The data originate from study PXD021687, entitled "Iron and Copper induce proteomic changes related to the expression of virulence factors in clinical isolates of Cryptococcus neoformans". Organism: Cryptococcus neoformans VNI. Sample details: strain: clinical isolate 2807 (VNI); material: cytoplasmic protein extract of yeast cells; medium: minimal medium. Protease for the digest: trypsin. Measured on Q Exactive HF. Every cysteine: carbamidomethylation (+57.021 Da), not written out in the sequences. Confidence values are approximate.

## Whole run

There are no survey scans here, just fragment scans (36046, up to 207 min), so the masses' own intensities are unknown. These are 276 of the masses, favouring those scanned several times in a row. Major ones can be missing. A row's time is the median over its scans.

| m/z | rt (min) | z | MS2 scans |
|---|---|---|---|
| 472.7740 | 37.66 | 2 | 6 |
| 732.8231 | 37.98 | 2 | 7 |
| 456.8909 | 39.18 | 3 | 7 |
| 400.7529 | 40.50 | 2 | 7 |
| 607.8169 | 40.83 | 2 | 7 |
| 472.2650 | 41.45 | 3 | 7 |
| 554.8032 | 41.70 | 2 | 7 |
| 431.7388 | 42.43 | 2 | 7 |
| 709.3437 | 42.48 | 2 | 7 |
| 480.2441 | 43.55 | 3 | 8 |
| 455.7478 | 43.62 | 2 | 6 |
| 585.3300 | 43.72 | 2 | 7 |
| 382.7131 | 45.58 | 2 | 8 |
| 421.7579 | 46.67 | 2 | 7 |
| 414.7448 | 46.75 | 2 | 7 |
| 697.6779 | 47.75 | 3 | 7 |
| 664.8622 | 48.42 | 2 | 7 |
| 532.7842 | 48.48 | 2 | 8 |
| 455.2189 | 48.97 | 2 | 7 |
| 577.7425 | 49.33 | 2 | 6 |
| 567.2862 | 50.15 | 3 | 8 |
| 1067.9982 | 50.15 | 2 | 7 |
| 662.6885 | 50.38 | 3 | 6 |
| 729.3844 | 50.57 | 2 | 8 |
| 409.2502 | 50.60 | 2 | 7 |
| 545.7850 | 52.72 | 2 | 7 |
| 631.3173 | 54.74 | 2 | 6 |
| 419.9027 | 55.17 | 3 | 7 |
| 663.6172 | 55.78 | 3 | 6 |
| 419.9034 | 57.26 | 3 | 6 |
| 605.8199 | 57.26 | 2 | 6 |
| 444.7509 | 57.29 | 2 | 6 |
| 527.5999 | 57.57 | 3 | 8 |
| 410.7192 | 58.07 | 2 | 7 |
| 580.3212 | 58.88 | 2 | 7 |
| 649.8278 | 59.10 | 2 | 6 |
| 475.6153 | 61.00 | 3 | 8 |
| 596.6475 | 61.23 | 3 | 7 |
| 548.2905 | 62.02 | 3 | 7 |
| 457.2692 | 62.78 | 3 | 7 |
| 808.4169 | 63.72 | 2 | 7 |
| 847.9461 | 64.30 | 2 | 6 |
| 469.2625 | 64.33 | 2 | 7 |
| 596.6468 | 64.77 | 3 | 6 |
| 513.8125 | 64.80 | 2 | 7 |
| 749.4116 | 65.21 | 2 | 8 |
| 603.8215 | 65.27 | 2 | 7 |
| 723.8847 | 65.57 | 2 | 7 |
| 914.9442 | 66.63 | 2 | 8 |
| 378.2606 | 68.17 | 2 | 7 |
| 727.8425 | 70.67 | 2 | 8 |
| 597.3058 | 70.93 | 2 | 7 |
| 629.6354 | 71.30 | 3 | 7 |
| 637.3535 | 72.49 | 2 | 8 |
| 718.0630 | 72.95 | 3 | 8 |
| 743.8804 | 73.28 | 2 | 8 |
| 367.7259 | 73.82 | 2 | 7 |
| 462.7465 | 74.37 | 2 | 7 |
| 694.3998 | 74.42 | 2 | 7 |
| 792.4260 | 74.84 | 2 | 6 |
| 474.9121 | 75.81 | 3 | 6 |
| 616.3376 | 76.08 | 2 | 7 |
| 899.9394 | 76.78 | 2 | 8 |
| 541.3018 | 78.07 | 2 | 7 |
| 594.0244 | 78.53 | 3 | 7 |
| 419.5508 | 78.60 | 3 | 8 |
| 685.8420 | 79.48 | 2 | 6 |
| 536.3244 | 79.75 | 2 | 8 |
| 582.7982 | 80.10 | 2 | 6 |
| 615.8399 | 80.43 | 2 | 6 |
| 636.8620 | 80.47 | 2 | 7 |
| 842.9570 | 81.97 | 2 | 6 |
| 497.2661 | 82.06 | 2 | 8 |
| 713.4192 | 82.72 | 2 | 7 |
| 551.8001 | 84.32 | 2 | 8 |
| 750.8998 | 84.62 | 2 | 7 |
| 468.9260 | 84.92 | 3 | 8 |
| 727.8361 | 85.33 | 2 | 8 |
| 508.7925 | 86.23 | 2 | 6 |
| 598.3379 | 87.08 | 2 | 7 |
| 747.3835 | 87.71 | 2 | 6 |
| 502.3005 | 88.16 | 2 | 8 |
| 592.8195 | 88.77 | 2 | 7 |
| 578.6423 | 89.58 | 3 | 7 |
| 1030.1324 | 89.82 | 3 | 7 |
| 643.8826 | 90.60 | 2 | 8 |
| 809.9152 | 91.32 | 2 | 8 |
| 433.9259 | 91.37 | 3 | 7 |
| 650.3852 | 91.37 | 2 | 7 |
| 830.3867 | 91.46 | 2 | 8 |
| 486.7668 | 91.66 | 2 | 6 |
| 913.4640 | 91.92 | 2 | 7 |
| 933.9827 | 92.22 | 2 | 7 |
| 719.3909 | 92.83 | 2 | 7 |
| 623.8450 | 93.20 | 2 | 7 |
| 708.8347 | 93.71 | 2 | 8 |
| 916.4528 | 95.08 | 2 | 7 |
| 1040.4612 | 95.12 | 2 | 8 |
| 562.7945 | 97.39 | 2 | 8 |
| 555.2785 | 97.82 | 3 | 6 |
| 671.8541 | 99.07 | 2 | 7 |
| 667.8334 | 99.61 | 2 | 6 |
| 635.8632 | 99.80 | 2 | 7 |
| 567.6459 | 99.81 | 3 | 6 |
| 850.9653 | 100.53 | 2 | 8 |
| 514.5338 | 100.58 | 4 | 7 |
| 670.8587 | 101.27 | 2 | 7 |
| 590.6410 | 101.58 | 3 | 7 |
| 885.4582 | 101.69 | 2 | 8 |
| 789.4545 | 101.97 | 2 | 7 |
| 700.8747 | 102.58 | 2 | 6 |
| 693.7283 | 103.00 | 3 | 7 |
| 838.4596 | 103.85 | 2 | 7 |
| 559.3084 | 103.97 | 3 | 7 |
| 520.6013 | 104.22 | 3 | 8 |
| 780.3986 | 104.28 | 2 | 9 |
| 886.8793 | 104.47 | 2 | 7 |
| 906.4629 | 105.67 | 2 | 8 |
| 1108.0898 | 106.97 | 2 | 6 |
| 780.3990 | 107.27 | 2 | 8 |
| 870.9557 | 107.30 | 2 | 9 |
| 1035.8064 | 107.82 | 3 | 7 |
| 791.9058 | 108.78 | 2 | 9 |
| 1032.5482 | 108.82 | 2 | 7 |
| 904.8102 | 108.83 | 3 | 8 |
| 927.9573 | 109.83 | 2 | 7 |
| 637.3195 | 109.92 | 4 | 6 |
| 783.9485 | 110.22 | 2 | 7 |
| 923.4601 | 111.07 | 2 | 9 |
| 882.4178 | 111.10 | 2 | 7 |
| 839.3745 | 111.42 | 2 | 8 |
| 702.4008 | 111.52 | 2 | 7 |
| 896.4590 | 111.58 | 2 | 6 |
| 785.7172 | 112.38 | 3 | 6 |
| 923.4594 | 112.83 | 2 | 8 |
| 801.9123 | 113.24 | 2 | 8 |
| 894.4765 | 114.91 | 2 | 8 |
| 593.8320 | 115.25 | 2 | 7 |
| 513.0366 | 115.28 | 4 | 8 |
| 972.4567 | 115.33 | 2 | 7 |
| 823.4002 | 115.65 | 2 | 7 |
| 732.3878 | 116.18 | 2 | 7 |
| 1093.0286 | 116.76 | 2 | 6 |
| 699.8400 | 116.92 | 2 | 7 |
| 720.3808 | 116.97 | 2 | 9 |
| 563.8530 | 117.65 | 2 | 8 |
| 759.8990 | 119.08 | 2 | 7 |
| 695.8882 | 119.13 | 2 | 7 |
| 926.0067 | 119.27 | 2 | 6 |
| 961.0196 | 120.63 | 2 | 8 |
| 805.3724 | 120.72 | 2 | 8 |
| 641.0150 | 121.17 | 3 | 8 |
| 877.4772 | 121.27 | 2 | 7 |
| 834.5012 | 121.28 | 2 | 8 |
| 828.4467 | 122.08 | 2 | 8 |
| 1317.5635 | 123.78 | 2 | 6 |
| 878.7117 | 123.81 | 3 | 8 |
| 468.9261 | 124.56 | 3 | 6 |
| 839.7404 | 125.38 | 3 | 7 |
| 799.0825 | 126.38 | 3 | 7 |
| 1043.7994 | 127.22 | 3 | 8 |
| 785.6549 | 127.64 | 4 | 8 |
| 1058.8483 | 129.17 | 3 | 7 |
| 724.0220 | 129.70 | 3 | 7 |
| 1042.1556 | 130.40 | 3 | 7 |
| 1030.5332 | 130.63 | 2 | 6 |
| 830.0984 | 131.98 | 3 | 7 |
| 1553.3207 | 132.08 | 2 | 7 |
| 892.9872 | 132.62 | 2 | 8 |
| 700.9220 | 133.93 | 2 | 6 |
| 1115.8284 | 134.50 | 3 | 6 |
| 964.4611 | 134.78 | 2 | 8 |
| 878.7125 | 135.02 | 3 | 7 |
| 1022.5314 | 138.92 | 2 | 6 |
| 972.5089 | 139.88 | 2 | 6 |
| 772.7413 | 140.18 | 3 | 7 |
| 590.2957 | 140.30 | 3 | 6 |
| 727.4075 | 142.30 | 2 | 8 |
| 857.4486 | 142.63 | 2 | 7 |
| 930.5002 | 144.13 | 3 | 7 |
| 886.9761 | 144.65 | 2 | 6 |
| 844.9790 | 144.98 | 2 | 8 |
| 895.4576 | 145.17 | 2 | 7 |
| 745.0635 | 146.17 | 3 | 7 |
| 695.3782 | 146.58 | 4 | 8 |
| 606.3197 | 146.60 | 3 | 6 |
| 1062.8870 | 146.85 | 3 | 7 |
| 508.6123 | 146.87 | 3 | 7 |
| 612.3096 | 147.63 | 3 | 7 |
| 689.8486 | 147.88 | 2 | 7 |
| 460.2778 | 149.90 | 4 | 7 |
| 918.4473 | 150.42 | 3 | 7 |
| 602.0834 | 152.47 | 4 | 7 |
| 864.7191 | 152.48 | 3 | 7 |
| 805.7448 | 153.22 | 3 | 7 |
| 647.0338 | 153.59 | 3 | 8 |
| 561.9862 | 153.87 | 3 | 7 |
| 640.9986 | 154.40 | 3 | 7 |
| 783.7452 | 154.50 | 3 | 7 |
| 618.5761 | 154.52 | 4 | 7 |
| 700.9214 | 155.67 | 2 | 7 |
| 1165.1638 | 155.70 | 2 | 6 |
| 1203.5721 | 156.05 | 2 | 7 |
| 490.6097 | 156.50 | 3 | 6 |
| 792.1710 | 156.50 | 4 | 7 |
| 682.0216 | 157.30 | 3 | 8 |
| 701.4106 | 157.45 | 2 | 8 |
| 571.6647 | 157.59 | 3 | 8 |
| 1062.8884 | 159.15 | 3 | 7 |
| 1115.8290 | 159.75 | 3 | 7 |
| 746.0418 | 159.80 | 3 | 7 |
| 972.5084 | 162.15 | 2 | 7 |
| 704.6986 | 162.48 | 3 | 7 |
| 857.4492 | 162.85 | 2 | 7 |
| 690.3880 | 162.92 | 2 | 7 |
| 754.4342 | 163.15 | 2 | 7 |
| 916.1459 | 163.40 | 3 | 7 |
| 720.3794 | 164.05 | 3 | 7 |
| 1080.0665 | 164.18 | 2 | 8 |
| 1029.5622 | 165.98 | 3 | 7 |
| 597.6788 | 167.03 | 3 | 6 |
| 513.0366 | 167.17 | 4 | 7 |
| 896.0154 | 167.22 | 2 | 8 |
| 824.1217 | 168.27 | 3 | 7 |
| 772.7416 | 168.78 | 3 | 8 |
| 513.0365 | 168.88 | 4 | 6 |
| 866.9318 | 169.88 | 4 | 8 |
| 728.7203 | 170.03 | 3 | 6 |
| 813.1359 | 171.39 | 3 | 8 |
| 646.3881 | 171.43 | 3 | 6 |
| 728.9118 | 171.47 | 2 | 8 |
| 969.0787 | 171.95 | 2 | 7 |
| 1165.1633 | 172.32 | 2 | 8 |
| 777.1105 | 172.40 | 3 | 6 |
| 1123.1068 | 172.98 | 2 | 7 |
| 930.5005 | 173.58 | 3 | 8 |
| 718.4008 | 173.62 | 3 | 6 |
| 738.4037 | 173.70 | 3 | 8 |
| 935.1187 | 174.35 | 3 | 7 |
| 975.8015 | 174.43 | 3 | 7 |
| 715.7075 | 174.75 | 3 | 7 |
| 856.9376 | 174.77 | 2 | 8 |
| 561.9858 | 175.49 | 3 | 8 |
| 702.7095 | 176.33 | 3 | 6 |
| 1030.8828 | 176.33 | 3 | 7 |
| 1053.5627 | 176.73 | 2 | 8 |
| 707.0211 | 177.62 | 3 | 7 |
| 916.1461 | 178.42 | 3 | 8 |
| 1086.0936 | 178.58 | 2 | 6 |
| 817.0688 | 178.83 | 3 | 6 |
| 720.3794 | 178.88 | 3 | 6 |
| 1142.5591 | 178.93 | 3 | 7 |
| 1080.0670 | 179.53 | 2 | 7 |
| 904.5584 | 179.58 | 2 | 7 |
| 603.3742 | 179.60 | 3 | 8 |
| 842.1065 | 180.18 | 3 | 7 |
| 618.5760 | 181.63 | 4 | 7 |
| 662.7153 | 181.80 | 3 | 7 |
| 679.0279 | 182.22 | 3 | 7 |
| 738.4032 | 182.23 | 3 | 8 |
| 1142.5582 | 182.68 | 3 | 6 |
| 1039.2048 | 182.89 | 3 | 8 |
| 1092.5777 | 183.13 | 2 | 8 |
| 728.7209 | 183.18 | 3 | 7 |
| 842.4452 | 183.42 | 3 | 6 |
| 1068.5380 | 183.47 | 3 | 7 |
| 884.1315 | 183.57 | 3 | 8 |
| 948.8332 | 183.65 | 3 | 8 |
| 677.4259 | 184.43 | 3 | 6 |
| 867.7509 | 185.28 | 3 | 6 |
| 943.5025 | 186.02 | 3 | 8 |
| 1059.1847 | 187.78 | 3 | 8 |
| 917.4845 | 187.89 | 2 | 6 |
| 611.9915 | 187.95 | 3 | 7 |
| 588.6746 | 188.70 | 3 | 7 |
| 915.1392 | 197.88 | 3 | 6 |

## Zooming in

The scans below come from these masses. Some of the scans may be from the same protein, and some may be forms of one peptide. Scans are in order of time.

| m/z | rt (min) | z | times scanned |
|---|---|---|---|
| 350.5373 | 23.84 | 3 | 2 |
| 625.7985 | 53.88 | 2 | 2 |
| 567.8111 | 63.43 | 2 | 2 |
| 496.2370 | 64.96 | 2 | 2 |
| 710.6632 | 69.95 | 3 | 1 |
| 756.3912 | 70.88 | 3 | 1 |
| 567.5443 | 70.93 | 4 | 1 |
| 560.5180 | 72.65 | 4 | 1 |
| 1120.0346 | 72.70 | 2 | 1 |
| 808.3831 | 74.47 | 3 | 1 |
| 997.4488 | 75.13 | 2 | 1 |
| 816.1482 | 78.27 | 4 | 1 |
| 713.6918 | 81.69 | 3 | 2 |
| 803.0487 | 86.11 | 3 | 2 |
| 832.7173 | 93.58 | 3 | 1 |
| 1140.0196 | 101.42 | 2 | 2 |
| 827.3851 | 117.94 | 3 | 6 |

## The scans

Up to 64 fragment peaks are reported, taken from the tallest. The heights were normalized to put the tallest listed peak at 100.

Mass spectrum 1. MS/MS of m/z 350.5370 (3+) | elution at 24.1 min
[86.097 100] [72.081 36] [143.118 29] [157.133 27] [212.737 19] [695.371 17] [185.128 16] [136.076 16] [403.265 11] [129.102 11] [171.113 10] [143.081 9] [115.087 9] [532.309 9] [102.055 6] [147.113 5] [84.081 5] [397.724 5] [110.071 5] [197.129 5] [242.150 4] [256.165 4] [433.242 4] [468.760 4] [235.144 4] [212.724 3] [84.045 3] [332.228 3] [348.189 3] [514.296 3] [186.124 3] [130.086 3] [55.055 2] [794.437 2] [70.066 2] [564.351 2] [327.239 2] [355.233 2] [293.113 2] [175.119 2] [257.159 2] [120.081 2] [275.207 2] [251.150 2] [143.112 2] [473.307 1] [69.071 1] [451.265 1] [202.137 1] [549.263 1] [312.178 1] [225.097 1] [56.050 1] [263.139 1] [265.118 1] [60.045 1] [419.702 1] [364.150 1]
Likeliest peptide: LAAVYEAGKK (99%)
From: Phosphoketolase (CNAG_06923, J9VR37)
Labelled peaks: V immonium = 72.081 | E-H2O immonium = 84.045 | K-NH3 immonium = 84.081 | L/I immonium = 86.097 | E immonium = 102.055 | int(AA-CO) = 115.087 | y1-H2O = 129.102 | y1-NH3 = 130.086 | Y immonium = 136.076 | int(AA) = 143.081 | int(AV-CO) = 143.118 | y1 = 147.113 | a2 = 157.133 | int(AV) = 171.113 | b2 = 185.128 | int(GK) = 186.124 | y4++ = 202.137 | int(VY-CO) = 235.144 | int(AAV) = 242.150 | b3 = 256.165 | int(AGK) = 257.159 | int(VY) = 263.139 | int(YE-CO) = 265.118 | y2 = 275.207 | int(YE) = 293.113 | a4 = 327.239 | y3 = 332.228 | y6++ = 348.189 | b4 = 355.233 | int(YEA) = 364.150 | y7++ = 397.724 | y4 = 403.265 | y8++ = 433.242 | y9++ = 468.760 | y5-H2O = 514.296 | y5 = 532.309 | y6 = 695.371 | y7 = 794.437

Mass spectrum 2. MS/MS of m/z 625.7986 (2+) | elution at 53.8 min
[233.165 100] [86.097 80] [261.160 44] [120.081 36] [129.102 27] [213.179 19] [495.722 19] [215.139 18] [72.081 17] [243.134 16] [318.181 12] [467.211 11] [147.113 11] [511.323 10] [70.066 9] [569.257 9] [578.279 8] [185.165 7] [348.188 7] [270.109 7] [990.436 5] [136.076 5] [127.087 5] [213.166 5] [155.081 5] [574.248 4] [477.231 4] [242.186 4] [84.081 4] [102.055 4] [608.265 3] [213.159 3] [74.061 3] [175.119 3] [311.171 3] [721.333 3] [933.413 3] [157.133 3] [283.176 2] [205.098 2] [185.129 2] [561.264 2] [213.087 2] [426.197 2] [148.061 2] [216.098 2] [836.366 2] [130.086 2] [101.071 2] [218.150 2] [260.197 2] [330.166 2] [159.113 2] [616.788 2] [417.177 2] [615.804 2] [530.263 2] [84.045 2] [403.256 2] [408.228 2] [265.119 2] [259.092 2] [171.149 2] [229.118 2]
Likeliest peptide: LFGPDE(+14.02)TESNK (90%)
From: Phosphoketolase (CNAG_06923, J9VR37)
Labelled peaks: P immonium = 70.066 | T immonium = 74.061 | E-H2O immonium = 84.045 | K-NH3 immonium = 84.081 | L/I immonium = 86.097 | E immonium = 102.055 | F immonium = 120.081 | int(GP-CO) = 127.087 | y1-H2O = 129.102 | y1-NH3 = 130.086 | y1 = 147.113 | int(GP) = 155.081 | int(FG) = 205.098 | int(PD) = 213.087 | a2 = 233.165 | int(DE(+14.02)) = 259.092 | b2 = 261.160 | int(GPD) = 270.109 | b3 = 318.181 | y3 = 348.188 | int(FGPD) = 417.177 | y8++ = 467.211 | y4 = 477.231 | y9++ = 495.722 | b5 = 530.263 | y10++ = 569.257 | y5 = 578.279 | precursor-H2O++ = 616.788 | y6 = 721.333 | y7 = 836.366 | y8 = 933.413 | b9 = 990.436

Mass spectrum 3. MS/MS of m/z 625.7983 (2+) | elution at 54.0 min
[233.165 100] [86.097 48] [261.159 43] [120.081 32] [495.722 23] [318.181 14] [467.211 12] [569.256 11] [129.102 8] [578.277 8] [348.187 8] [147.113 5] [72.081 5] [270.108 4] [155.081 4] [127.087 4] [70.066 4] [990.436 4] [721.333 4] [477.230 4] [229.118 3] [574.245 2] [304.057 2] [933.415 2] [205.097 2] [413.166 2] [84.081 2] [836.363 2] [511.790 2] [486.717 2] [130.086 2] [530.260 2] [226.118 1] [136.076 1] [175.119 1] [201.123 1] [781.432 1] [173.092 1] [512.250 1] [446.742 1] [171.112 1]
The same precursor as scan 2 and at about the same time. Recurring here: that scan's y4, y5, y6, y7, y8, y8++, y9++ and y10++.
Likeliest peptide: LFGPDE(+14.02)TESNK (90%)
From: Phosphoketolase (CNAG_06923, J9VR37)
Labelled peaks: P immonium = 70.066 | K-NH3 immonium = 84.081 | L/I immonium = 86.097 | F immonium = 120.081 | int(GP-CO) = 127.087 | y1-H2O = 129.102 | y1-NH3 = 130.086 | y1 = 147.113 | int(GP) = 155.081 | int(FG) = 205.097 | a2 = 233.165 | b2 = 261.159 | int(GPD) = 270.108 | b3 = 318.181 | y3 = 348.187 | int(GPDE(+14.02)) = 413.166 | y8++ = 467.211 | y4 = 477.230 | y9-H2O++ = 486.717 | y9++ = 495.722 | b5-H2O = 512.250 | b5 = 530.260 | y10++ = 569.256 | y5 = 578.277 | y6 = 721.333 | y7 = 836.363 | y8 = 933.415 | b9 = 990.436

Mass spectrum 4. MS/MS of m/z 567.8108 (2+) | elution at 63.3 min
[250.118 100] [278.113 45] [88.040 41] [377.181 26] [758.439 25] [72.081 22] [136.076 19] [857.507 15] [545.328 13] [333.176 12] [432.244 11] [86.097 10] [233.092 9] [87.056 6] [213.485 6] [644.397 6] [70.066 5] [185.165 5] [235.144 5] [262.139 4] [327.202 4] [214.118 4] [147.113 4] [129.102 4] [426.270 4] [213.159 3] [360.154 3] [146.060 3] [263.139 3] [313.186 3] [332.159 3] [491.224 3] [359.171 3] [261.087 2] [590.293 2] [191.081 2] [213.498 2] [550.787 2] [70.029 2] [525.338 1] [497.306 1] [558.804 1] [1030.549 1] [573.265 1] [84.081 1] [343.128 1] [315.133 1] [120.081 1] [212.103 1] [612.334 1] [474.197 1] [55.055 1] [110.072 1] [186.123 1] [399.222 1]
Likeliest peptide: NYVNVIVADK (99%)
From: Phosphoketolase (CNAG_06923, J9VR37)
Labelled peaks: V immonium = 72.081 | K-NH3 immonium = 84.081 | L/I immonium = 86.097 | a1 = 87.056 | D immonium = 88.040 | y1-H2O = 129.102 | Y immonium = 136.076 | y1 = 147.113 | int(VI-CO) = 185.165 | int(VN-CO) = 186.123 | int(VI) = 213.159 | int(VN) = 214.118 | int(YV-CO) = 235.144 | a2 = 250.118 | b2-NH3 = 261.087 | y2 = 262.139 | int(YV) = 263.139 | b2 = 278.113 | int(VNV) = 313.186 | int(NVI) = 327.202 | y3 = 333.176 | b3-H2O = 359.171 | b3-NH3 = 360.154 | b3 = 377.181 | int(IVAD) = 399.222 | int(VNVI) = 426.270 | y4 = 432.244 | b4-NH3 = 474.197 | b4 = 491.224 | y5 = 545.328 | precursor-H2O++ = 558.804 | b5-NH3 = 573.265 | b5 = 590.293 | y6 = 644.397 | y7 = 758.439 | y8 = 857.507

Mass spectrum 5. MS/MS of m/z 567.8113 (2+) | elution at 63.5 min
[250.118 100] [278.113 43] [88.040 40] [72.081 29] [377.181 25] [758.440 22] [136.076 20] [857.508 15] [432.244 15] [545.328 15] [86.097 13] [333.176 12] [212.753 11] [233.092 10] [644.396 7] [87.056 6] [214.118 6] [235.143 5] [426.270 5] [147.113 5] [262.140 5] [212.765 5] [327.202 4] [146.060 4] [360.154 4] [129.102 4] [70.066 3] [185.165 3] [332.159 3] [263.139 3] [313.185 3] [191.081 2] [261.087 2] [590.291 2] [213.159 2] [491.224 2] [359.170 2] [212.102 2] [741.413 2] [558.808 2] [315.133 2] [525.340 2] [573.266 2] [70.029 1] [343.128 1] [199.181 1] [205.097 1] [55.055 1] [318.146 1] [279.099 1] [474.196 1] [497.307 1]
Same precursor as scan 4 and at about the same time. The peaks in common include that scan's y1, y2, y3, y4, y5, y6, y7 and y8.
Likeliest peptide: NYVNVIVADK (99%)
From: Phosphoketolase (CNAG_06923, J9VR37)
Labelled peaks: V immonium = 72.081 | L/I immonium = 86.097 | a1 = 87.056 | D immonium = 88.040 | y1-H2O = 129.102 | Y immonium = 136.076 | y1 = 147.113 | int(VI-CO) = 185.165 | int(VI) = 213.159 | int(VN) = 214.118 | int(YV-CO) = 235.143 | a2 = 250.118 | b2-NH3 = 261.087 | y2 = 262.140 | int(YV) = 263.139 | b2 = 278.113 | int(VNV) = 313.185 | int(NVI) = 327.202 | y3 = 333.176 | b3-H2O = 359.170 | b3-NH3 = 360.154 | b3 = 377.181 | int(VNVI) = 426.270 | y4 = 432.244 | b4-NH3 = 474.196 | b4 = 491.224 | y5 = 545.328 | precursor-H2O++ = 558.808 | b5-NH3 = 573.266 | b5 = 590.291 | y6 = 644.396 | y7-NH3 = 741.413 | y7 = 758.440 | y8 = 857.508

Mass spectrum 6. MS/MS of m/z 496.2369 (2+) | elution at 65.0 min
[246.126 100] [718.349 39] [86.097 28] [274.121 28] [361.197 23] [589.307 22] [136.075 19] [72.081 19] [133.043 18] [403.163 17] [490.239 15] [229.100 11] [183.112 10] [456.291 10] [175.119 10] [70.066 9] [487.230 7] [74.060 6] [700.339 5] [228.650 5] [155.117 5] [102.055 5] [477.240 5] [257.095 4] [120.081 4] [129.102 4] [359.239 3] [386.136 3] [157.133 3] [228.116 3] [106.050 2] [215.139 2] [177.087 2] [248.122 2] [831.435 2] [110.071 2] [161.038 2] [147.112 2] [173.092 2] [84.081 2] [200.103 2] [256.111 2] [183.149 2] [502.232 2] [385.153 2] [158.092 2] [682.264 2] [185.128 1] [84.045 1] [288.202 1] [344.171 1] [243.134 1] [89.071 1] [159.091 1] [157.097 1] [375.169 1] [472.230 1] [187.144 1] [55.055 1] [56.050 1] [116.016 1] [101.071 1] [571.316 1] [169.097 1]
Likeliest peptide: CLEVEWR (99%)
From: Phosphoketolase (CNAG_06923, J9VR37)
Labelled peaks: V immonium = 72.081 | E-H2O immonium = 84.045 | L/I immonium = 86.097 | E immonium = 102.055 | a1 = 133.043 | y1-NH3 = 158.092 | W immonium = 159.091 | y1 = 175.119 | int(LE-CO) = 215.139 | int(LE) = 243.134 | a2 = 246.126 | b2-H2O = 256.111 | b2 = 274.121 | y2-NH3 = 344.171 | y2 = 361.197 | a3 = 375.169 | b3-H2O = 385.153 | b3 = 403.163 | y3-H2O = 472.230 | precursor-H2O++ = 487.230 | y3 = 490.239 | b4 = 502.232 | y4 = 589.307 | y5-H2O = 700.339 | y5 = 718.349 | y6 = 831.435

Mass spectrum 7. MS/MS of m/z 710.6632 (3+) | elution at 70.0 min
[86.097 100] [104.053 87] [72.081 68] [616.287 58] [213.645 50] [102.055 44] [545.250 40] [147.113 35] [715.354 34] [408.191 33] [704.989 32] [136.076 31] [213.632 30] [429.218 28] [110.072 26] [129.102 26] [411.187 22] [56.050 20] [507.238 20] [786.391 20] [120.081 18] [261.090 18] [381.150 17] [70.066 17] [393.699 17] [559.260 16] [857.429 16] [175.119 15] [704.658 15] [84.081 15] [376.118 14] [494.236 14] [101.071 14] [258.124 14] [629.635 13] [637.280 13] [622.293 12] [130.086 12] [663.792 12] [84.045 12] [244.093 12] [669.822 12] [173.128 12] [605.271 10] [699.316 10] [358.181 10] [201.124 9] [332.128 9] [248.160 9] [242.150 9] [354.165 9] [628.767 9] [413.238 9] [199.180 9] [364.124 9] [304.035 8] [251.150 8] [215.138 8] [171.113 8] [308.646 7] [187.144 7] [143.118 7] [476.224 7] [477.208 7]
Likeliest peptide: QDHLQYLDMEAAVAHCTK (99%)
From: Phosphoketolase (CNAG_06923, J9VR37)
Labelled peaks: V immonium = 72.081 | E-H2O immonium = 84.045 | K-NH3 immonium = 84.081 | L/I immonium = 86.097 | a1 = 101.071 | E immonium = 102.055 | M immonium = 104.053 | H immonium = 110.072 | y1-H2O = 129.102 | y1-NH3 = 130.086 | Y immonium = 136.076 | int(AV-CO) = 143.118 | y1 = 147.113 | int(AV) = 171.113 | int(LQ) = 242.150 | b2 = 244.093 | y2 = 248.160 | int(HL) = 251.150 | int(ME) = 261.090 | y5++ = 308.646 | int(MEA) = 332.128 | y6++ = 358.181 | b3-NH3 = 364.124 | int(DME) = 376.118 | b3 = 381.150 | y7++ = 393.699 | y3 = 408.191 | y8++ = 429.218 | b4-H2O = 476.224 | b4-NH3 = 477.208 | b4 = 494.236 | b8++ = 507.238 | y4 = 545.250 | y10++ = 559.260 | b5-NH3 = 605.271 | y5 = 616.287 | b5 = 622.293 | b10-NH3++ = 628.767 | y16+++ = 629.635 | b10++ = 637.280 | b11-H2O++ = 663.792 | b12-H2O++ = 699.316 | precursor-H2O+++ = 704.658 | precursor-NH3+++ = 704.989 | y6 = 715.354 | y7 = 786.391 | y8 = 857.429

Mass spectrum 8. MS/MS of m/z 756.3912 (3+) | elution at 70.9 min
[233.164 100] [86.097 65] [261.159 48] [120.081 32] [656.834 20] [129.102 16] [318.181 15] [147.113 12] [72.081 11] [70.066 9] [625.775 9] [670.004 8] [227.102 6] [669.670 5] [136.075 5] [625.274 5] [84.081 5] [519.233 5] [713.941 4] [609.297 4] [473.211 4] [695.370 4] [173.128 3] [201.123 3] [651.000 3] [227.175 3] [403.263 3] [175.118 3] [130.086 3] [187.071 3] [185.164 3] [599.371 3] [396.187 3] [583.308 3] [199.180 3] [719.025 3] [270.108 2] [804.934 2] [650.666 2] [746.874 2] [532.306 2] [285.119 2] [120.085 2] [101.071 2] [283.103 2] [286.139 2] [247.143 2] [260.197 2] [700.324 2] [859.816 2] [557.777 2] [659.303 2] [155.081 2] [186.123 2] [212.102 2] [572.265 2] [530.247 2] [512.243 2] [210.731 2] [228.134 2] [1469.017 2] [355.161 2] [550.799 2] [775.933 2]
Against scan 1, this peptide measures about 1217.56 Da heavier. Recurring here: that scan's y1, y4, y5 and y6.
Likeliest peptide: LFGPDETESNKLAAVYEAGKK (90%)
From: Phosphoketolase (CNAG_06923, J9VR37)
Labelled peaks: P immonium = 70.066 | V immonium = 72.081 | K-NH3 immonium = 84.081 | L/I immonium = 86.097 | F immonium = 120.081 | y1-H2O = 129.102 | y1-NH3 = 130.086 | Y immonium = 136.075 | y1 = 147.113 | int(GP) = 155.081 | int(GK) = 186.123 | a2 = 233.164 | b2 = 261.159 | int(GPD) = 270.108 | b3 = 318.181 | y4 = 403.263 | y5 = 532.306 | y18+++ = 650.666 | y18+++ iso1 = 651.000 | b6 = 659.303 | y19+++ = 669.670 | y19+++ iso1 = 670.004 | y6 = 695.370 | y15++ = 804.934

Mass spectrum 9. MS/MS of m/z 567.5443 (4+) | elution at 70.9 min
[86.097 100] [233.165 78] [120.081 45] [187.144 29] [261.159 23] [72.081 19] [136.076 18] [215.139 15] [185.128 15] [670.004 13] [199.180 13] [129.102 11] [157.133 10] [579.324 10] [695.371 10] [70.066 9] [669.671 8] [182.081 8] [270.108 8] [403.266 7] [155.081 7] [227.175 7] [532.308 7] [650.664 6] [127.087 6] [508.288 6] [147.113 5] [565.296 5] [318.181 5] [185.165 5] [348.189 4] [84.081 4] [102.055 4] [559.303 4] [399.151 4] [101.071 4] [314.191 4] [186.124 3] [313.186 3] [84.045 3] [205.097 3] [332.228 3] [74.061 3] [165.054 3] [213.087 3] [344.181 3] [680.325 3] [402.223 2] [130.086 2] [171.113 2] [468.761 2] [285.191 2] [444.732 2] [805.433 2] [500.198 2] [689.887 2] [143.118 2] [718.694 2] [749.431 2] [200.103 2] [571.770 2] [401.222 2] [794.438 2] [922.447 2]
Same neutral mass as scan 8, at another charge and at about the same time. Shared peaks include that scan's b2, b3, y1, y4, y5, y6, y18+++ and y19+++.
Likeliest peptide: LFGPDETESNKLAAVYEAGKK (99%)
From: Phosphoketolase (CNAG_06923, J9VR37)
Labelled peaks: P immonium = 70.066 | V immonium = 72.081 | y1++ = 74.061 | E-H2O immonium = 84.045 | K-NH3 immonium = 84.081 | L/I immonium = 86.097 | E immonium = 102.055 | F immonium = 120.081 | int(GP-CO) = 127.087 | y1-H2O = 129.102 | y1-NH3 = 130.086 | Y immonium = 136.076 | int(AV-CO) = 143.118 | y1 = 147.113 | int(GP) = 155.081 | int(LA-CO) = 157.133 | int(AV) = 171.113 | int(LA) = 185.128 | int(GK) = 186.124 | int(FG) = 205.097 | int(PD) = 213.087 | a2 = 233.165 | b2 = 261.159 | int(GPD) = 270.108 | b3 = 318.181 | y3 = 332.228 | y6++ = 348.189 | int(GPDE) = 399.151 | y4 = 403.266 | y9++ = 468.761 | y5 = 532.308 | y18+++ = 650.664 | y19+++ = 669.671 | y19+++ iso1 = 670.004 | y13++ = 689.887 | y6 = 695.371 | y20+++ = 718.694 | y7 = 794.438

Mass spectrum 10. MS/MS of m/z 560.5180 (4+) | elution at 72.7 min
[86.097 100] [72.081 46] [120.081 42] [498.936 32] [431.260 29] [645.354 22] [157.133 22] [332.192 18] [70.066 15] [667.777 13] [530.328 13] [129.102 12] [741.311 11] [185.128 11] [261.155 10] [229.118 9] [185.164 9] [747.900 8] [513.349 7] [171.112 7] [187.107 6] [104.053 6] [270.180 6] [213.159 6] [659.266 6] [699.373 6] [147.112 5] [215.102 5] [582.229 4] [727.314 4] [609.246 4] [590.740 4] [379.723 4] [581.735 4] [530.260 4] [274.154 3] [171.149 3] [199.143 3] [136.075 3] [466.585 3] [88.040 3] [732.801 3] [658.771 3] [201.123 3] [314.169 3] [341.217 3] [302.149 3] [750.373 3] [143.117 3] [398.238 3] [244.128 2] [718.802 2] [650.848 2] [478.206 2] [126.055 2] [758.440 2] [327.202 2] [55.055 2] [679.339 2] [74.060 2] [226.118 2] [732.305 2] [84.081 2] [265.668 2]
Likeliest peptide: QDHNGFTHQDPGFLDVVANK (90%)
From: Phosphoketolase (CNAG_06923, J9VR37)
Labelled peaks: P immonium = 70.066 | V immonium = 72.081 | y1++ = 74.060 | K-NH3 immonium = 84.081 | L/I immonium = 86.097 | D immonium = 88.040 | F immonium = 120.081 | y1-H2O = 129.102 | int(VA-CO) = 143.117 | y1 = 147.112 | int(VA) = 171.112 | int(VV-CO) = 171.149 | int(DV-CO) = 187.107 | int(VV) = 199.143 | int(LD-CO) = 201.123 | int(DV) = 215.102 | int(LD) = 229.118 | y2-NH3 = 244.128 | y2 = 261.155 | y5++ = 265.668 | int(VVA) = 270.180 | int(PGF) = 302.149 | int(DVV) = 314.169 | y3 = 332.192 | y7++ = 379.723 | y4 = 431.260 | int(HQDP) = 478.206 | int(PGFLD) = 530.260 | y5 = 530.328 | b10-H2O++ = 581.735 | b10-NH3++ = 582.229 | b10++ = 590.740 | y6 = 645.354 | b12-H2O++ = 658.771 | b12-NH3++ = 659.266 | b12++ = 667.777 | b13-H2O++ = 732.305 | b13-NH3++ = 732.801 | b13++ = 741.311 | y7 = 758.440

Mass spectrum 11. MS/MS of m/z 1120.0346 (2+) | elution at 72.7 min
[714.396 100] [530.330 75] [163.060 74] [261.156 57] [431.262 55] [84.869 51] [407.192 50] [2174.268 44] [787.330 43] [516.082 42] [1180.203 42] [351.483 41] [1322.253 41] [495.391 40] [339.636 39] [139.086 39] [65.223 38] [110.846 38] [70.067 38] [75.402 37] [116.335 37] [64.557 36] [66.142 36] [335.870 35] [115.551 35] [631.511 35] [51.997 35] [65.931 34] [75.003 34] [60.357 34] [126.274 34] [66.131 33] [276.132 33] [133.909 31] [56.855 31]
The same neutral mass as scan 10, in a different charge state and at about the same time. Recurring here: scan 10's y2, y4 and y5.
Likeliest peptide: QDHNGFTHQDPGFLDVVANK (60%)
From: Phosphoketolase (CNAG_06923, J9VR37), if the peptide is right
Labelled peaks: P immonium = 70.067 | y2 = 261.156 | y4 = 431.262 | y5 = 530.330

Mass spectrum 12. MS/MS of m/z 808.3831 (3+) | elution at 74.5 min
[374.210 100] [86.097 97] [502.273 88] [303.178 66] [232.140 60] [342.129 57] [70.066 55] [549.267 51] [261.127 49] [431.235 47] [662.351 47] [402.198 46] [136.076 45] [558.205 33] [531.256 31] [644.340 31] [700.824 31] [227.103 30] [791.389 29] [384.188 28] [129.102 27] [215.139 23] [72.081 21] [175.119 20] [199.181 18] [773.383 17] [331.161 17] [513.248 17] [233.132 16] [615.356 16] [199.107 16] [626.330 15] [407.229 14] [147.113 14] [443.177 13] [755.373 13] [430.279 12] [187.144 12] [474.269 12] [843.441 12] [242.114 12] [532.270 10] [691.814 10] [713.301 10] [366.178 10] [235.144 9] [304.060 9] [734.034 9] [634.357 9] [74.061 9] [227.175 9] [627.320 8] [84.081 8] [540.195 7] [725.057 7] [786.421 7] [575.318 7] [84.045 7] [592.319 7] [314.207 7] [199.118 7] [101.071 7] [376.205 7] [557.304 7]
Likeliest peptide: KVWM(+15.99)GEYLPEDTDGGNLAQAGR (90%)
From: Phosphoketolase (CNAG_06923, J9VR37)
Labelled peaks: P immonium = 70.066 | V immonium = 72.081 | T immonium = 74.061 | E-H2O immonium = 84.045 | K-NH3 immonium = 84.081 | L/I immonium = 86.097 | Q immonium = 101.071 | Y immonium = 136.076 | y1 = 175.119 | b3-NH3++ = 199.118 | y2 = 232.140 | y3 = 303.178 | int(PED) = 342.129 | y4 = 431.235 | int(PEDT) = 443.177 | y5 = 502.273 | int(PEDTD) = 558.205 | y6 = 615.356 | y14-H2O++ = 691.814 | y14++ = 700.824 | y8 = 786.421 | y9 = 843.441

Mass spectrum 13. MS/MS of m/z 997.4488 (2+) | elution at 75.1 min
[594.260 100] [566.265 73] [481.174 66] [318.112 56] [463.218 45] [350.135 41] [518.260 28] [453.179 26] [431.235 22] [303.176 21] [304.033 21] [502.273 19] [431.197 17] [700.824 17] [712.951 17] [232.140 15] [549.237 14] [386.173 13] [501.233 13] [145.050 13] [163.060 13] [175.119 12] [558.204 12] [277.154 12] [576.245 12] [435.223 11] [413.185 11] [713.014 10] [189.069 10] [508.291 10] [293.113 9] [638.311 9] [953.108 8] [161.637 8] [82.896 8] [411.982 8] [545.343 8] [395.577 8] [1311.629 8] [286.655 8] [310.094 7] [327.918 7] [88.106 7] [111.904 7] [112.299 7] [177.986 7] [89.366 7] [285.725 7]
Against scan 12, the neutral mass is about 429.24 Da lighter. Shared peaks include scan 12's y1, y2, y3, y4, y5 and y14++.
Likeliest peptide: MGEYLPEDTDGGNLAQAGR (99%)
From: Phosphoketolase (CNAG_06923, J9VR37)
Labelled peaks: y1 = 175.119 | b2 = 189.069 | y2 = 232.140 | y3 = 303.176 | b3 = 318.112 | int(GEY) = 350.135 | y4 = 431.235 | a4 = 453.179 | int(GEYL) = 463.218 | b4 = 481.174 | y5 = 502.273 | int(PEDTD) = 558.204 | a5 = 566.265 | b5-H2O = 576.245 | b5 = 594.260 | y14++ = 700.824

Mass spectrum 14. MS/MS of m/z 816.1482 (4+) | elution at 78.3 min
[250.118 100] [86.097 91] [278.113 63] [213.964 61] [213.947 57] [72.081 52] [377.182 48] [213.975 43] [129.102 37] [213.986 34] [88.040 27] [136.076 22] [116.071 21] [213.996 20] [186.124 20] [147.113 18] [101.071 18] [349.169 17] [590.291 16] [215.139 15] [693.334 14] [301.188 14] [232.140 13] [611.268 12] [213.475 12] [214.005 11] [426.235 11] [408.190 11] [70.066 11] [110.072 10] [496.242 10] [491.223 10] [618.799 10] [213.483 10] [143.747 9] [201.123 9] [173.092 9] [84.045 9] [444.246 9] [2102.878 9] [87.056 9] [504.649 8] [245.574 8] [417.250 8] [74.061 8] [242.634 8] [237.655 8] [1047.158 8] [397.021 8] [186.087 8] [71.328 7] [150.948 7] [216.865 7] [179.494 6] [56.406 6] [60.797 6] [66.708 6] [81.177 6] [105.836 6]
Against scan 5, the neutral mass is about 2126.96 Da heavier. Shared peaks include scan 5's b2, b3, b4, b5 and y1.
Likeliest peptide: NYVNVIVADKQDHLQYLDM(+15.99)EAAVAHCTK (60%)
From: Phosphoketolase (CNAG_06923, J9VR37), if the peptide is right
Labelled peaks: V immonium = 72.081 | y1++ = 74.061 | E-H2O immonium = 84.045 | L/I immonium = 86.097 | a1 = 87.056 | D immonium = 88.040 | Q immonium = 101.071 | H immonium = 110.072 | y2-NH3++ = 116.071 | y1-H2O = 129.102 | Y immonium = 136.076 | y1 = 147.113 | a2 = 250.118 | b2 = 278.113 | b3 = 377.182 | y3 = 408.190 | b4 = 491.223 | b5 = 590.291

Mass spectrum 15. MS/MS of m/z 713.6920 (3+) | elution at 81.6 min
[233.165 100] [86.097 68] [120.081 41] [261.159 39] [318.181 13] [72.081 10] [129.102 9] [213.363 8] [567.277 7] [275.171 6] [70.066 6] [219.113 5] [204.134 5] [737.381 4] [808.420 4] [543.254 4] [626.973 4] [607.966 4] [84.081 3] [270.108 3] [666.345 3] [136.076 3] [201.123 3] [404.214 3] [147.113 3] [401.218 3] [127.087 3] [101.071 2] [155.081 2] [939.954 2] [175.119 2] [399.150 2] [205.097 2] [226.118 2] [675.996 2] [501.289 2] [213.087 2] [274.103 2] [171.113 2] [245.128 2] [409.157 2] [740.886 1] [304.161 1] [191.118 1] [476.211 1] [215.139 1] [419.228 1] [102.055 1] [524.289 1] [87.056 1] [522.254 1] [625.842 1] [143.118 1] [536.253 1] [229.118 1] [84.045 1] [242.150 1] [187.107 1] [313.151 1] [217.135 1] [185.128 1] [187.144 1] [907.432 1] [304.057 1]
Compared with scan 9, this peptide measures about 128.09 Da lighter. Shared peaks include that scan's b2, b3 and y1. Moved by the same mass: that scan's y3 to 204.134 (y2 here), y4 to 275.171 (y3 here), y5 to 404.214 (y4 here), y6 to 567.277 (y5 here), y7 to 666.345 (y6 here).
Likeliest peptide: LFGPDETESNKLAAVYEAGK (99%)
From: Phosphoketolase (CNAG_06923, J9VR37)
Labelled peaks: P immonium = 70.066 | V immonium = 72.081 | E-H2O immonium = 84.045 | K-NH3 immonium = 84.081 | L/I immonium = 86.097 | N immonium = 87.056 | E immonium = 102.055 | F immonium = 120.081 | int(GP-CO) = 127.087 | y1-H2O = 129.102 | Y immonium = 136.076 | int(AV-CO) = 143.118 | y1 = 147.113 | int(GP) = 155.081 | int(AV) = 171.113 | int(LA) = 185.128 | y2-NH3 = 187.107 | y2 = 204.134 | int(FG) = 205.097 | int(PD) = 213.087 | a2 = 233.165 | int(AAV) = 242.150 | b2 = 261.159 | int(GPD) = 270.108 | y3 = 275.171 | b3 = 318.181 | int(GPDE) = 399.150 | y4 = 404.214 | y5 = 567.277 | y17+++ = 607.966 | y12++ = 625.842 | y18+++ = 626.973 | y6 = 666.345 | y19+++ = 675.996 | y7 = 737.381 | y14++ = 740.886 | y8 = 808.420 | y18++ = 939.954

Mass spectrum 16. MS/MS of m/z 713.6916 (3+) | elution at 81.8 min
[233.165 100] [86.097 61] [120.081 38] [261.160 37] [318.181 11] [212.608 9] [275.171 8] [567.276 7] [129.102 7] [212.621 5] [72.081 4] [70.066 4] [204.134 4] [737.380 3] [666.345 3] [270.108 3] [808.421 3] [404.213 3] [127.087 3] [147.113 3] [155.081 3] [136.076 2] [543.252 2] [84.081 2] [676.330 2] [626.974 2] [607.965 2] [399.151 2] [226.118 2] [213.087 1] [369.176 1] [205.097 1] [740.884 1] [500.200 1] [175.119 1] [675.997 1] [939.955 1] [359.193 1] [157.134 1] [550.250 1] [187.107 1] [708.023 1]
The same precursor as scan 15 and at about the same time. Shared peaks include scan 15's y6, y7, y8, y14++, y17+++, y18++, y18+++ and y19+++.
Likeliest peptide: LFGPDETESNKLAAVYEAGK (99%)
From: Phosphoketolase (CNAG_06923, J9VR37)
Labelled peaks: P immonium = 70.066 | V immonium = 72.081 | K-NH3 immonium = 84.081 | L/I immonium = 86.097 | F immonium = 120.081 | int(GP-CO) = 127.087 | y1-H2O = 129.102 | Y immonium = 136.076 | y1 = 147.113 | int(GP) = 155.081 | y2-NH3 = 187.107 | y2 = 204.134 | int(FG) = 205.097 | int(PD) = 213.087 | a2 = 233.165 | b2 = 261.160 | int(GPD) = 270.108 | y3 = 275.171 | b3 = 318.181 | int(GPDE) = 399.151 | y4 = 404.213 | y5-NH3 = 550.250 | y5 = 567.276 | y17+++ = 607.965 | y18+++ = 626.974 | y6 = 666.345 | y19+++ = 675.997 | y19+++ iso1 = 676.330 | y7 = 737.380 | y14++ = 740.884 | y8 = 808.421 | y18++ = 939.955

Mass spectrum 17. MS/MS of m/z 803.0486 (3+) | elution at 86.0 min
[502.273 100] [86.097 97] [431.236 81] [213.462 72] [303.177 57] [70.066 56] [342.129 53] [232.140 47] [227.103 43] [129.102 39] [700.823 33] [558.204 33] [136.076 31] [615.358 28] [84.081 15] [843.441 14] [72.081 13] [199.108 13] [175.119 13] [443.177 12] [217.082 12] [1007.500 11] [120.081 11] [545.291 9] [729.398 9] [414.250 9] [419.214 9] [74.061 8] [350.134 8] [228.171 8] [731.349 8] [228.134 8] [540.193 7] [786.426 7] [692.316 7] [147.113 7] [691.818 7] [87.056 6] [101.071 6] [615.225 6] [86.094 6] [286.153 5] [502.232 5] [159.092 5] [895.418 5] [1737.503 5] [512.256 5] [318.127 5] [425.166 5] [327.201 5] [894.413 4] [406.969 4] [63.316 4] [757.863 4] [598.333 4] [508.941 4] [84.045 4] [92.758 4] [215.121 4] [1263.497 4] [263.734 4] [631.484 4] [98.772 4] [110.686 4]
Compared with scan 12, the neutral mass is about 16.00 Da lighter. Recurring here: scan 12's y2, y3, y4, y5, y6, y8, y9 and y14++.
Likeliest peptide: KVWMGEYLPEDTDGGNLAQAGR (99%)
From: Phosphoketolase (CNAG_06923, J9VR37)
Labelled peaks: P immonium = 70.066 | V immonium = 72.081 | T immonium = 74.061 | E-H2O immonium = 84.045 | K-NH3 immonium = 84.081 | L/I immonium = 86.097 | N immonium = 87.056 | Q immonium = 101.071 | Y immonium = 136.076 | W immonium = 159.092 | y1 = 175.119 | int(PE-CO) = 199.108 | int(DT) = 217.082 | int(PE) = 227.103 | int(NL) = 228.134 | b2 = 228.171 | y2 = 232.140 | y3-NH3 = 286.153 | y3 = 303.177 | int(WM) = 318.127 | int(PED) = 342.129 | int(GEY) = 350.134 | b3 = 414.250 | y4 = 431.236 | int(PEDT) = 443.177 | y5 = 502.273 | b4 = 545.291 | int(PEDTD) = 558.204 | y6-NH3 = 598.333 | int(PEDTDG) = 615.225 | y6 = 615.358 | y14-H2O++ = 691.818 | y14-NH3++ = 692.316 | y14++ = 700.823 | y7 = 729.398 | b6 = 731.349 | y8 = 786.426 | y9 = 843.441 | b7 = 894.413 | b7 iso1 = 895.418 | b8 = 1007.500

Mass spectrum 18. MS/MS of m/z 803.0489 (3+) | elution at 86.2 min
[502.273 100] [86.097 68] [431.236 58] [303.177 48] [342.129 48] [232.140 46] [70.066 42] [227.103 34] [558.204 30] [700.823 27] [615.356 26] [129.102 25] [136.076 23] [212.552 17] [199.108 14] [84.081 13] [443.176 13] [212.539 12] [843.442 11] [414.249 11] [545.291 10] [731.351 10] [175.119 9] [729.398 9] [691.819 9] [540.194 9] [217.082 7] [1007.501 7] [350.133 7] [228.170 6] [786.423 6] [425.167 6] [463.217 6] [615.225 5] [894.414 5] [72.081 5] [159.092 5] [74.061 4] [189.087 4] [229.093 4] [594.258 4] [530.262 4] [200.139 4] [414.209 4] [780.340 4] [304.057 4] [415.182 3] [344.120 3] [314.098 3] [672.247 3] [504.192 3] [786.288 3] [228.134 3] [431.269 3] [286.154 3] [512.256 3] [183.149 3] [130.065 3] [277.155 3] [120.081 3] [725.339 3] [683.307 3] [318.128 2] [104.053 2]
The same precursor as scan 17 and at about the same time. The peaks in common include scan 17's y3, y4, y5, y6, y7, y8, y9 and y14++.
Likeliest peptide: KVWMGEYLPEDTDGGNLAQAGR (99%)
From: Phosphoketolase (CNAG_06923, J9VR37)
Labelled peaks: P immonium = 70.066 | V immonium = 72.081 | T immonium = 74.061 | K-NH3 immonium = 84.081 | L/I immonium = 86.097 | M immonium = 104.053 | Y immonium = 136.076 | W immonium = 159.092 | y1 = 175.119 | int(DT-CO) = 189.087 | int(PE-CO) = 199.108 | int(NL-CO) = 200.139 | int(DT) = 217.082 | int(PE) = 227.103 | int(NL) = 228.134 | b2 = 228.170 | int(GGN) = 229.093 | y2 = 232.140 | int(YL) = 277.155 | y3-NH3 = 286.154 | y3 = 303.177 | int(WM) = 318.128 | int(PED) = 342.129 | int(DGGN) = 344.120 | int(GEY) = 350.133 | y4-NH3 = 414.209 | b3 = 414.249 | y4 = 431.236 | int(PEDT) = 443.176 | int(GEYL) = 463.217 | y5 = 502.273 | int(WMGE) = 504.192 | y11++ = 530.262 | b4 = 545.291 | int(PEDTD) = 558.204 | int(PEDTDG) = 615.225 | y6 = 615.356 | y14-H2O++ = 691.819 | y14++ = 700.823 | b12++ = 725.339 | y7 = 729.398 | b6 = 731.351 | y8 = 786.423 | y9 = 843.442 | b7 = 894.414 | b8 = 1007.501

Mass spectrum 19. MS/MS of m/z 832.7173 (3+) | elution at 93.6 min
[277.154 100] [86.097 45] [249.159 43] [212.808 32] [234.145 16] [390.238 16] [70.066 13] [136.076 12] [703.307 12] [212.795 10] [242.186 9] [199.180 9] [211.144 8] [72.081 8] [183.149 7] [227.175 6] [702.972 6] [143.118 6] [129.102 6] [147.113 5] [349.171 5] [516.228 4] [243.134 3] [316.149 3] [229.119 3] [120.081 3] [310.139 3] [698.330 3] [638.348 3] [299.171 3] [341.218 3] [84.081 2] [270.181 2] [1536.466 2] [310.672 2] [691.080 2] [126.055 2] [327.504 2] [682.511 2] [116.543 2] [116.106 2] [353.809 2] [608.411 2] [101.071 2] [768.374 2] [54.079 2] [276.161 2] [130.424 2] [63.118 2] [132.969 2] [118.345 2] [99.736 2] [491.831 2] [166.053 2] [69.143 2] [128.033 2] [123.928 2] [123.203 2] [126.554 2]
Likeliest peptide: IYLPPDGNCLLSVM(+15.99)NHCFDSK (90%)
From: Phosphoketolase (CNAG_06923, J9VR37)
Labelled peaks: P immonium = 70.066 | V immonium = 72.081 | K-NH3 immonium = 84.081 | L/I immonium = 86.097 | F immonium = 120.081 | y1-H2O = 129.102 | Y immonium = 136.076 | y1 = 147.113 | int(LP-CO) = 183.149 | int(LL-CO) = 199.180 | int(LP) = 211.144 | int(LL) = 227.175 | y2 = 234.145 | a2 = 249.159 | b2 = 277.154 | int(PPD) = 310.139 | y3 = 349.171 | b3 = 390.238 | y18+++ = 702.972 | y18+++ iso1 = 703.307

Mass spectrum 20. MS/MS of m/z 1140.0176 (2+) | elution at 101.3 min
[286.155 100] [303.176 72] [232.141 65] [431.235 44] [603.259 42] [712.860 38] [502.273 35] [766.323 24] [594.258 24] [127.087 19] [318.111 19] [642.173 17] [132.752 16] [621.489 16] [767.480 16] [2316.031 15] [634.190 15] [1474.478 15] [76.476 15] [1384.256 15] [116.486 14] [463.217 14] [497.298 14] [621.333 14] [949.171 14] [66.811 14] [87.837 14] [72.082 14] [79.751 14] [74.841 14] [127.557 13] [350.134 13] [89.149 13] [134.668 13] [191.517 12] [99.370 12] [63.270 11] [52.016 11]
Against scan 17, the neutral mass is about 128.10 Da lighter. The peaks in common include that scan's y2, y3, y4 and y5. Moved by the same mass: that scan's b3 to 286.155 (b2 here), b6 to 603.259 (b5 here), b7 to 766.323 (b6 here).
Likeliest peptide: VWMGEYLPEDTDGGNLAQAGR (90%)
From: Phosphoketolase (CNAG_06923, J9VR37)
Labelled peaks: V immonium = 72.082 | y2 = 232.141 | b2 = 286.155 | y3 = 303.176 | int(MGE) = 318.111 | int(GEY) = 350.134 | y4 = 431.235 | int(GEYL) = 463.217 | y5 = 502.273 | b5 = 603.259 | b6 = 766.323

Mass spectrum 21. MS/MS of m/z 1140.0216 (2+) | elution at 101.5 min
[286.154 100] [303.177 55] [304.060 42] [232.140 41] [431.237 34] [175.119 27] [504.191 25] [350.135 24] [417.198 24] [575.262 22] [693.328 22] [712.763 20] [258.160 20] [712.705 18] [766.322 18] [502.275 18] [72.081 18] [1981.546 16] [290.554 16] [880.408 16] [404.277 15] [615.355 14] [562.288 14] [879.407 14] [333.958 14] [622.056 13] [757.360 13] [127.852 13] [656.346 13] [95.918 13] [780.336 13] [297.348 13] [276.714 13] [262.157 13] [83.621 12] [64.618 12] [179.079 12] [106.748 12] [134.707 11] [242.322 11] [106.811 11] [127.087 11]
The same precursor as scan 20 and at about the same time. Recurring here: that scan's b2, b6, y2, y3, y4 and y5.
Likeliest peptide: VWMGEYLPEDTDGGNLAQAGR (99%)
From: Phosphoketolase (CNAG_06923, J9VR37)
Labelled peaks: V immonium = 72.081 | y1 = 175.119 | y2 = 232.140 | a2 = 258.160 | b2 = 286.154 | y3 = 303.177 | int(GEY) = 350.135 | b3 = 417.198 | y4 = 431.237 | y5 = 502.275 | int(WMGE) = 504.191 | y6 = 615.355 | y15++ = 757.360 | b6 = 766.322 | b7 = 879.407

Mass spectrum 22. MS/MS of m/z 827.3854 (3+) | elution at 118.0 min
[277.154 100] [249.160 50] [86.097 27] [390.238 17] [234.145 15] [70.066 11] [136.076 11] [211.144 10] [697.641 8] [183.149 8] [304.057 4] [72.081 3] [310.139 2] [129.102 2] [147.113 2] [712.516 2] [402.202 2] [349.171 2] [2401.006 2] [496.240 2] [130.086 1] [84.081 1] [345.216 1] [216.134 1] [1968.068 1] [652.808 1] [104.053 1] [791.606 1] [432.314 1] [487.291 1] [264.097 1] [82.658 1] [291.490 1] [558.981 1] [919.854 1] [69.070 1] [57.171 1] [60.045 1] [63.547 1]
Compared with scan 19, the neutral mass is about 16.00 Da lighter. Recurring here: that scan's b2, b3, y1, y2 and y3. Shifted by that mass, divided by the ion's charge: scan 19's y18+++ to 697.641.
Likeliest peptide: IYLPPDGNCLLSVMNHCFDSK (90%)
From: Phosphoketolase (CNAG_06923, J9VR37)
Labelled peaks: S immonium = 60.045 | P immonium = 70.066 | V immonium = 72.081 | K-NH3 immonium = 84.081 | L/I immonium = 86.097 | M immonium = 104.053 | y1-H2O = 129.102 | y1-NH3 = 130.086 | Y immonium = 136.076 | y1 = 147.113 | int(LP-CO) = 183.149 | int(LP) = 211.144 | y2-H2O = 216.134 | y2 = 234.145 | a2 = 249.160 | b2 = 277.154 | int(PPD) = 310.139 | y3 = 349.171 | b3 = 390.238 | b4 = 487.291 | y4 = 496.240 | y18+++ = 697.641

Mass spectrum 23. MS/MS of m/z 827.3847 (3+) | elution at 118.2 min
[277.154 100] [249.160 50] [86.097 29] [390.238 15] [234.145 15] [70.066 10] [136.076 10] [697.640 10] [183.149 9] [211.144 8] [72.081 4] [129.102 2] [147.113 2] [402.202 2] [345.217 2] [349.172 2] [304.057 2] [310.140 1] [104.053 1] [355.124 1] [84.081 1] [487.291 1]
Same precursor as scan 22 and at about the same time. Recurring here: that scan's b2, b3, b4, y1, y2, y3 and y18+++.
Likeliest peptide: IYLPPDGNCLLSVMNHCFDSK (90%)
From: Phosphoketolase (CNAG_06923, J9VR37)
Labelled peaks: P immonium = 70.066 | V immonium = 72.081 | K-NH3 immonium = 84.081 | L/I immonium = 86.097 | M immonium = 104.053 | y1-H2O = 129.102 | Y immonium = 136.076 | y1 = 147.113 | int(LP-CO) = 183.149 | int(LP) = 211.144 | y2 = 234.145 | a2 = 249.160 | b2 = 277.154 | int(PPD) = 310.140 | y3 = 349.172 | b3 = 390.238 | b4 = 487.291 | y18+++ = 697.640

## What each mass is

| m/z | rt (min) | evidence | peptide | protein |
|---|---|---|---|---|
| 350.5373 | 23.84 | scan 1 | LAAVYEAGKK | Phosphoketolase (J9VR37) |
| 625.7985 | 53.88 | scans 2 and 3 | LFGPDE(+14.02)TESNK | Phosphoketolase (J9VR37) |
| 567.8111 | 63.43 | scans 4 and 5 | NYVNVIVADK | Phosphoketolase (J9VR37) |
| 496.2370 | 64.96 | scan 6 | CLEVEWR | Phosphoketolase (J9VR37) |
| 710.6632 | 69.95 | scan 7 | QDHLQYLDMEAAVAHCTK | Phosphoketolase (J9VR37) |
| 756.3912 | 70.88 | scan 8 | LFGPDETESNKLAAVYEAGKK | Phosphoketolase (J9VR37) |
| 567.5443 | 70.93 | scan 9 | LFGPDETESNKLAAVYEAGKK | Phosphoketolase (J9VR37) |
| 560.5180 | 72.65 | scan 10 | QDHNGFTHQDPGFLDVVANK | Phosphoketolase (J9VR37) |
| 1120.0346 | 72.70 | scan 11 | QDHNGFTHQDPGFLDVVANK (uncertain) | Phosphoketolase (J9VR37), if the peptide is right |
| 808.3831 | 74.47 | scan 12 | KVWM(+15.99)GEYLPEDTDGGNLAQAGR | Phosphoketolase (J9VR37) |
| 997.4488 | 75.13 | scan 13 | MGEYLPEDTDGGNLAQAGR | Phosphoketolase (J9VR37) |
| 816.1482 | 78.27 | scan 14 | NYVNVIVADKQDHLQYLDM(+15.99)EAAVAHCTK (uncertain) | Phosphoketolase (J9VR37), if the peptide is right |
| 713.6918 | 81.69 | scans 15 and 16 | LFGPDETESNKLAAVYEAGK | Phosphoketolase (J9VR37) |
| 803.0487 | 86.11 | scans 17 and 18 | KVWMGEYLPEDTDGGNLAQAGR | Phosphoketolase (J9VR37) |
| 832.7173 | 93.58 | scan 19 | IYLPPDGNCLLSVM(+15.99)NHCFDSK | Phosphoketolase (J9VR37) |
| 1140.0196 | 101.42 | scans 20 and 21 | VWMGEYLPEDTDGGNLAQAGR | Phosphoketolase (J9VR37) |
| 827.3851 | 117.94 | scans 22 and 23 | IYLPPDGNCLLSVMNHCFDSK | Phosphoketolase (J9VR37) |

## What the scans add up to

- Scans 1, 2, 3, 4, 5, 6, 7, 8, 9, 10, 12, 13, 15, 16, 17, 18, 19, 20, 21, 22 and 23: 12 peptides of Phosphoketolase (CNAG_06923, J9VR37). These scans cover residues 432-473, 523-529, 546-565 and 572-620 of its 834 residues. Scans 11 and 14 may belong here too.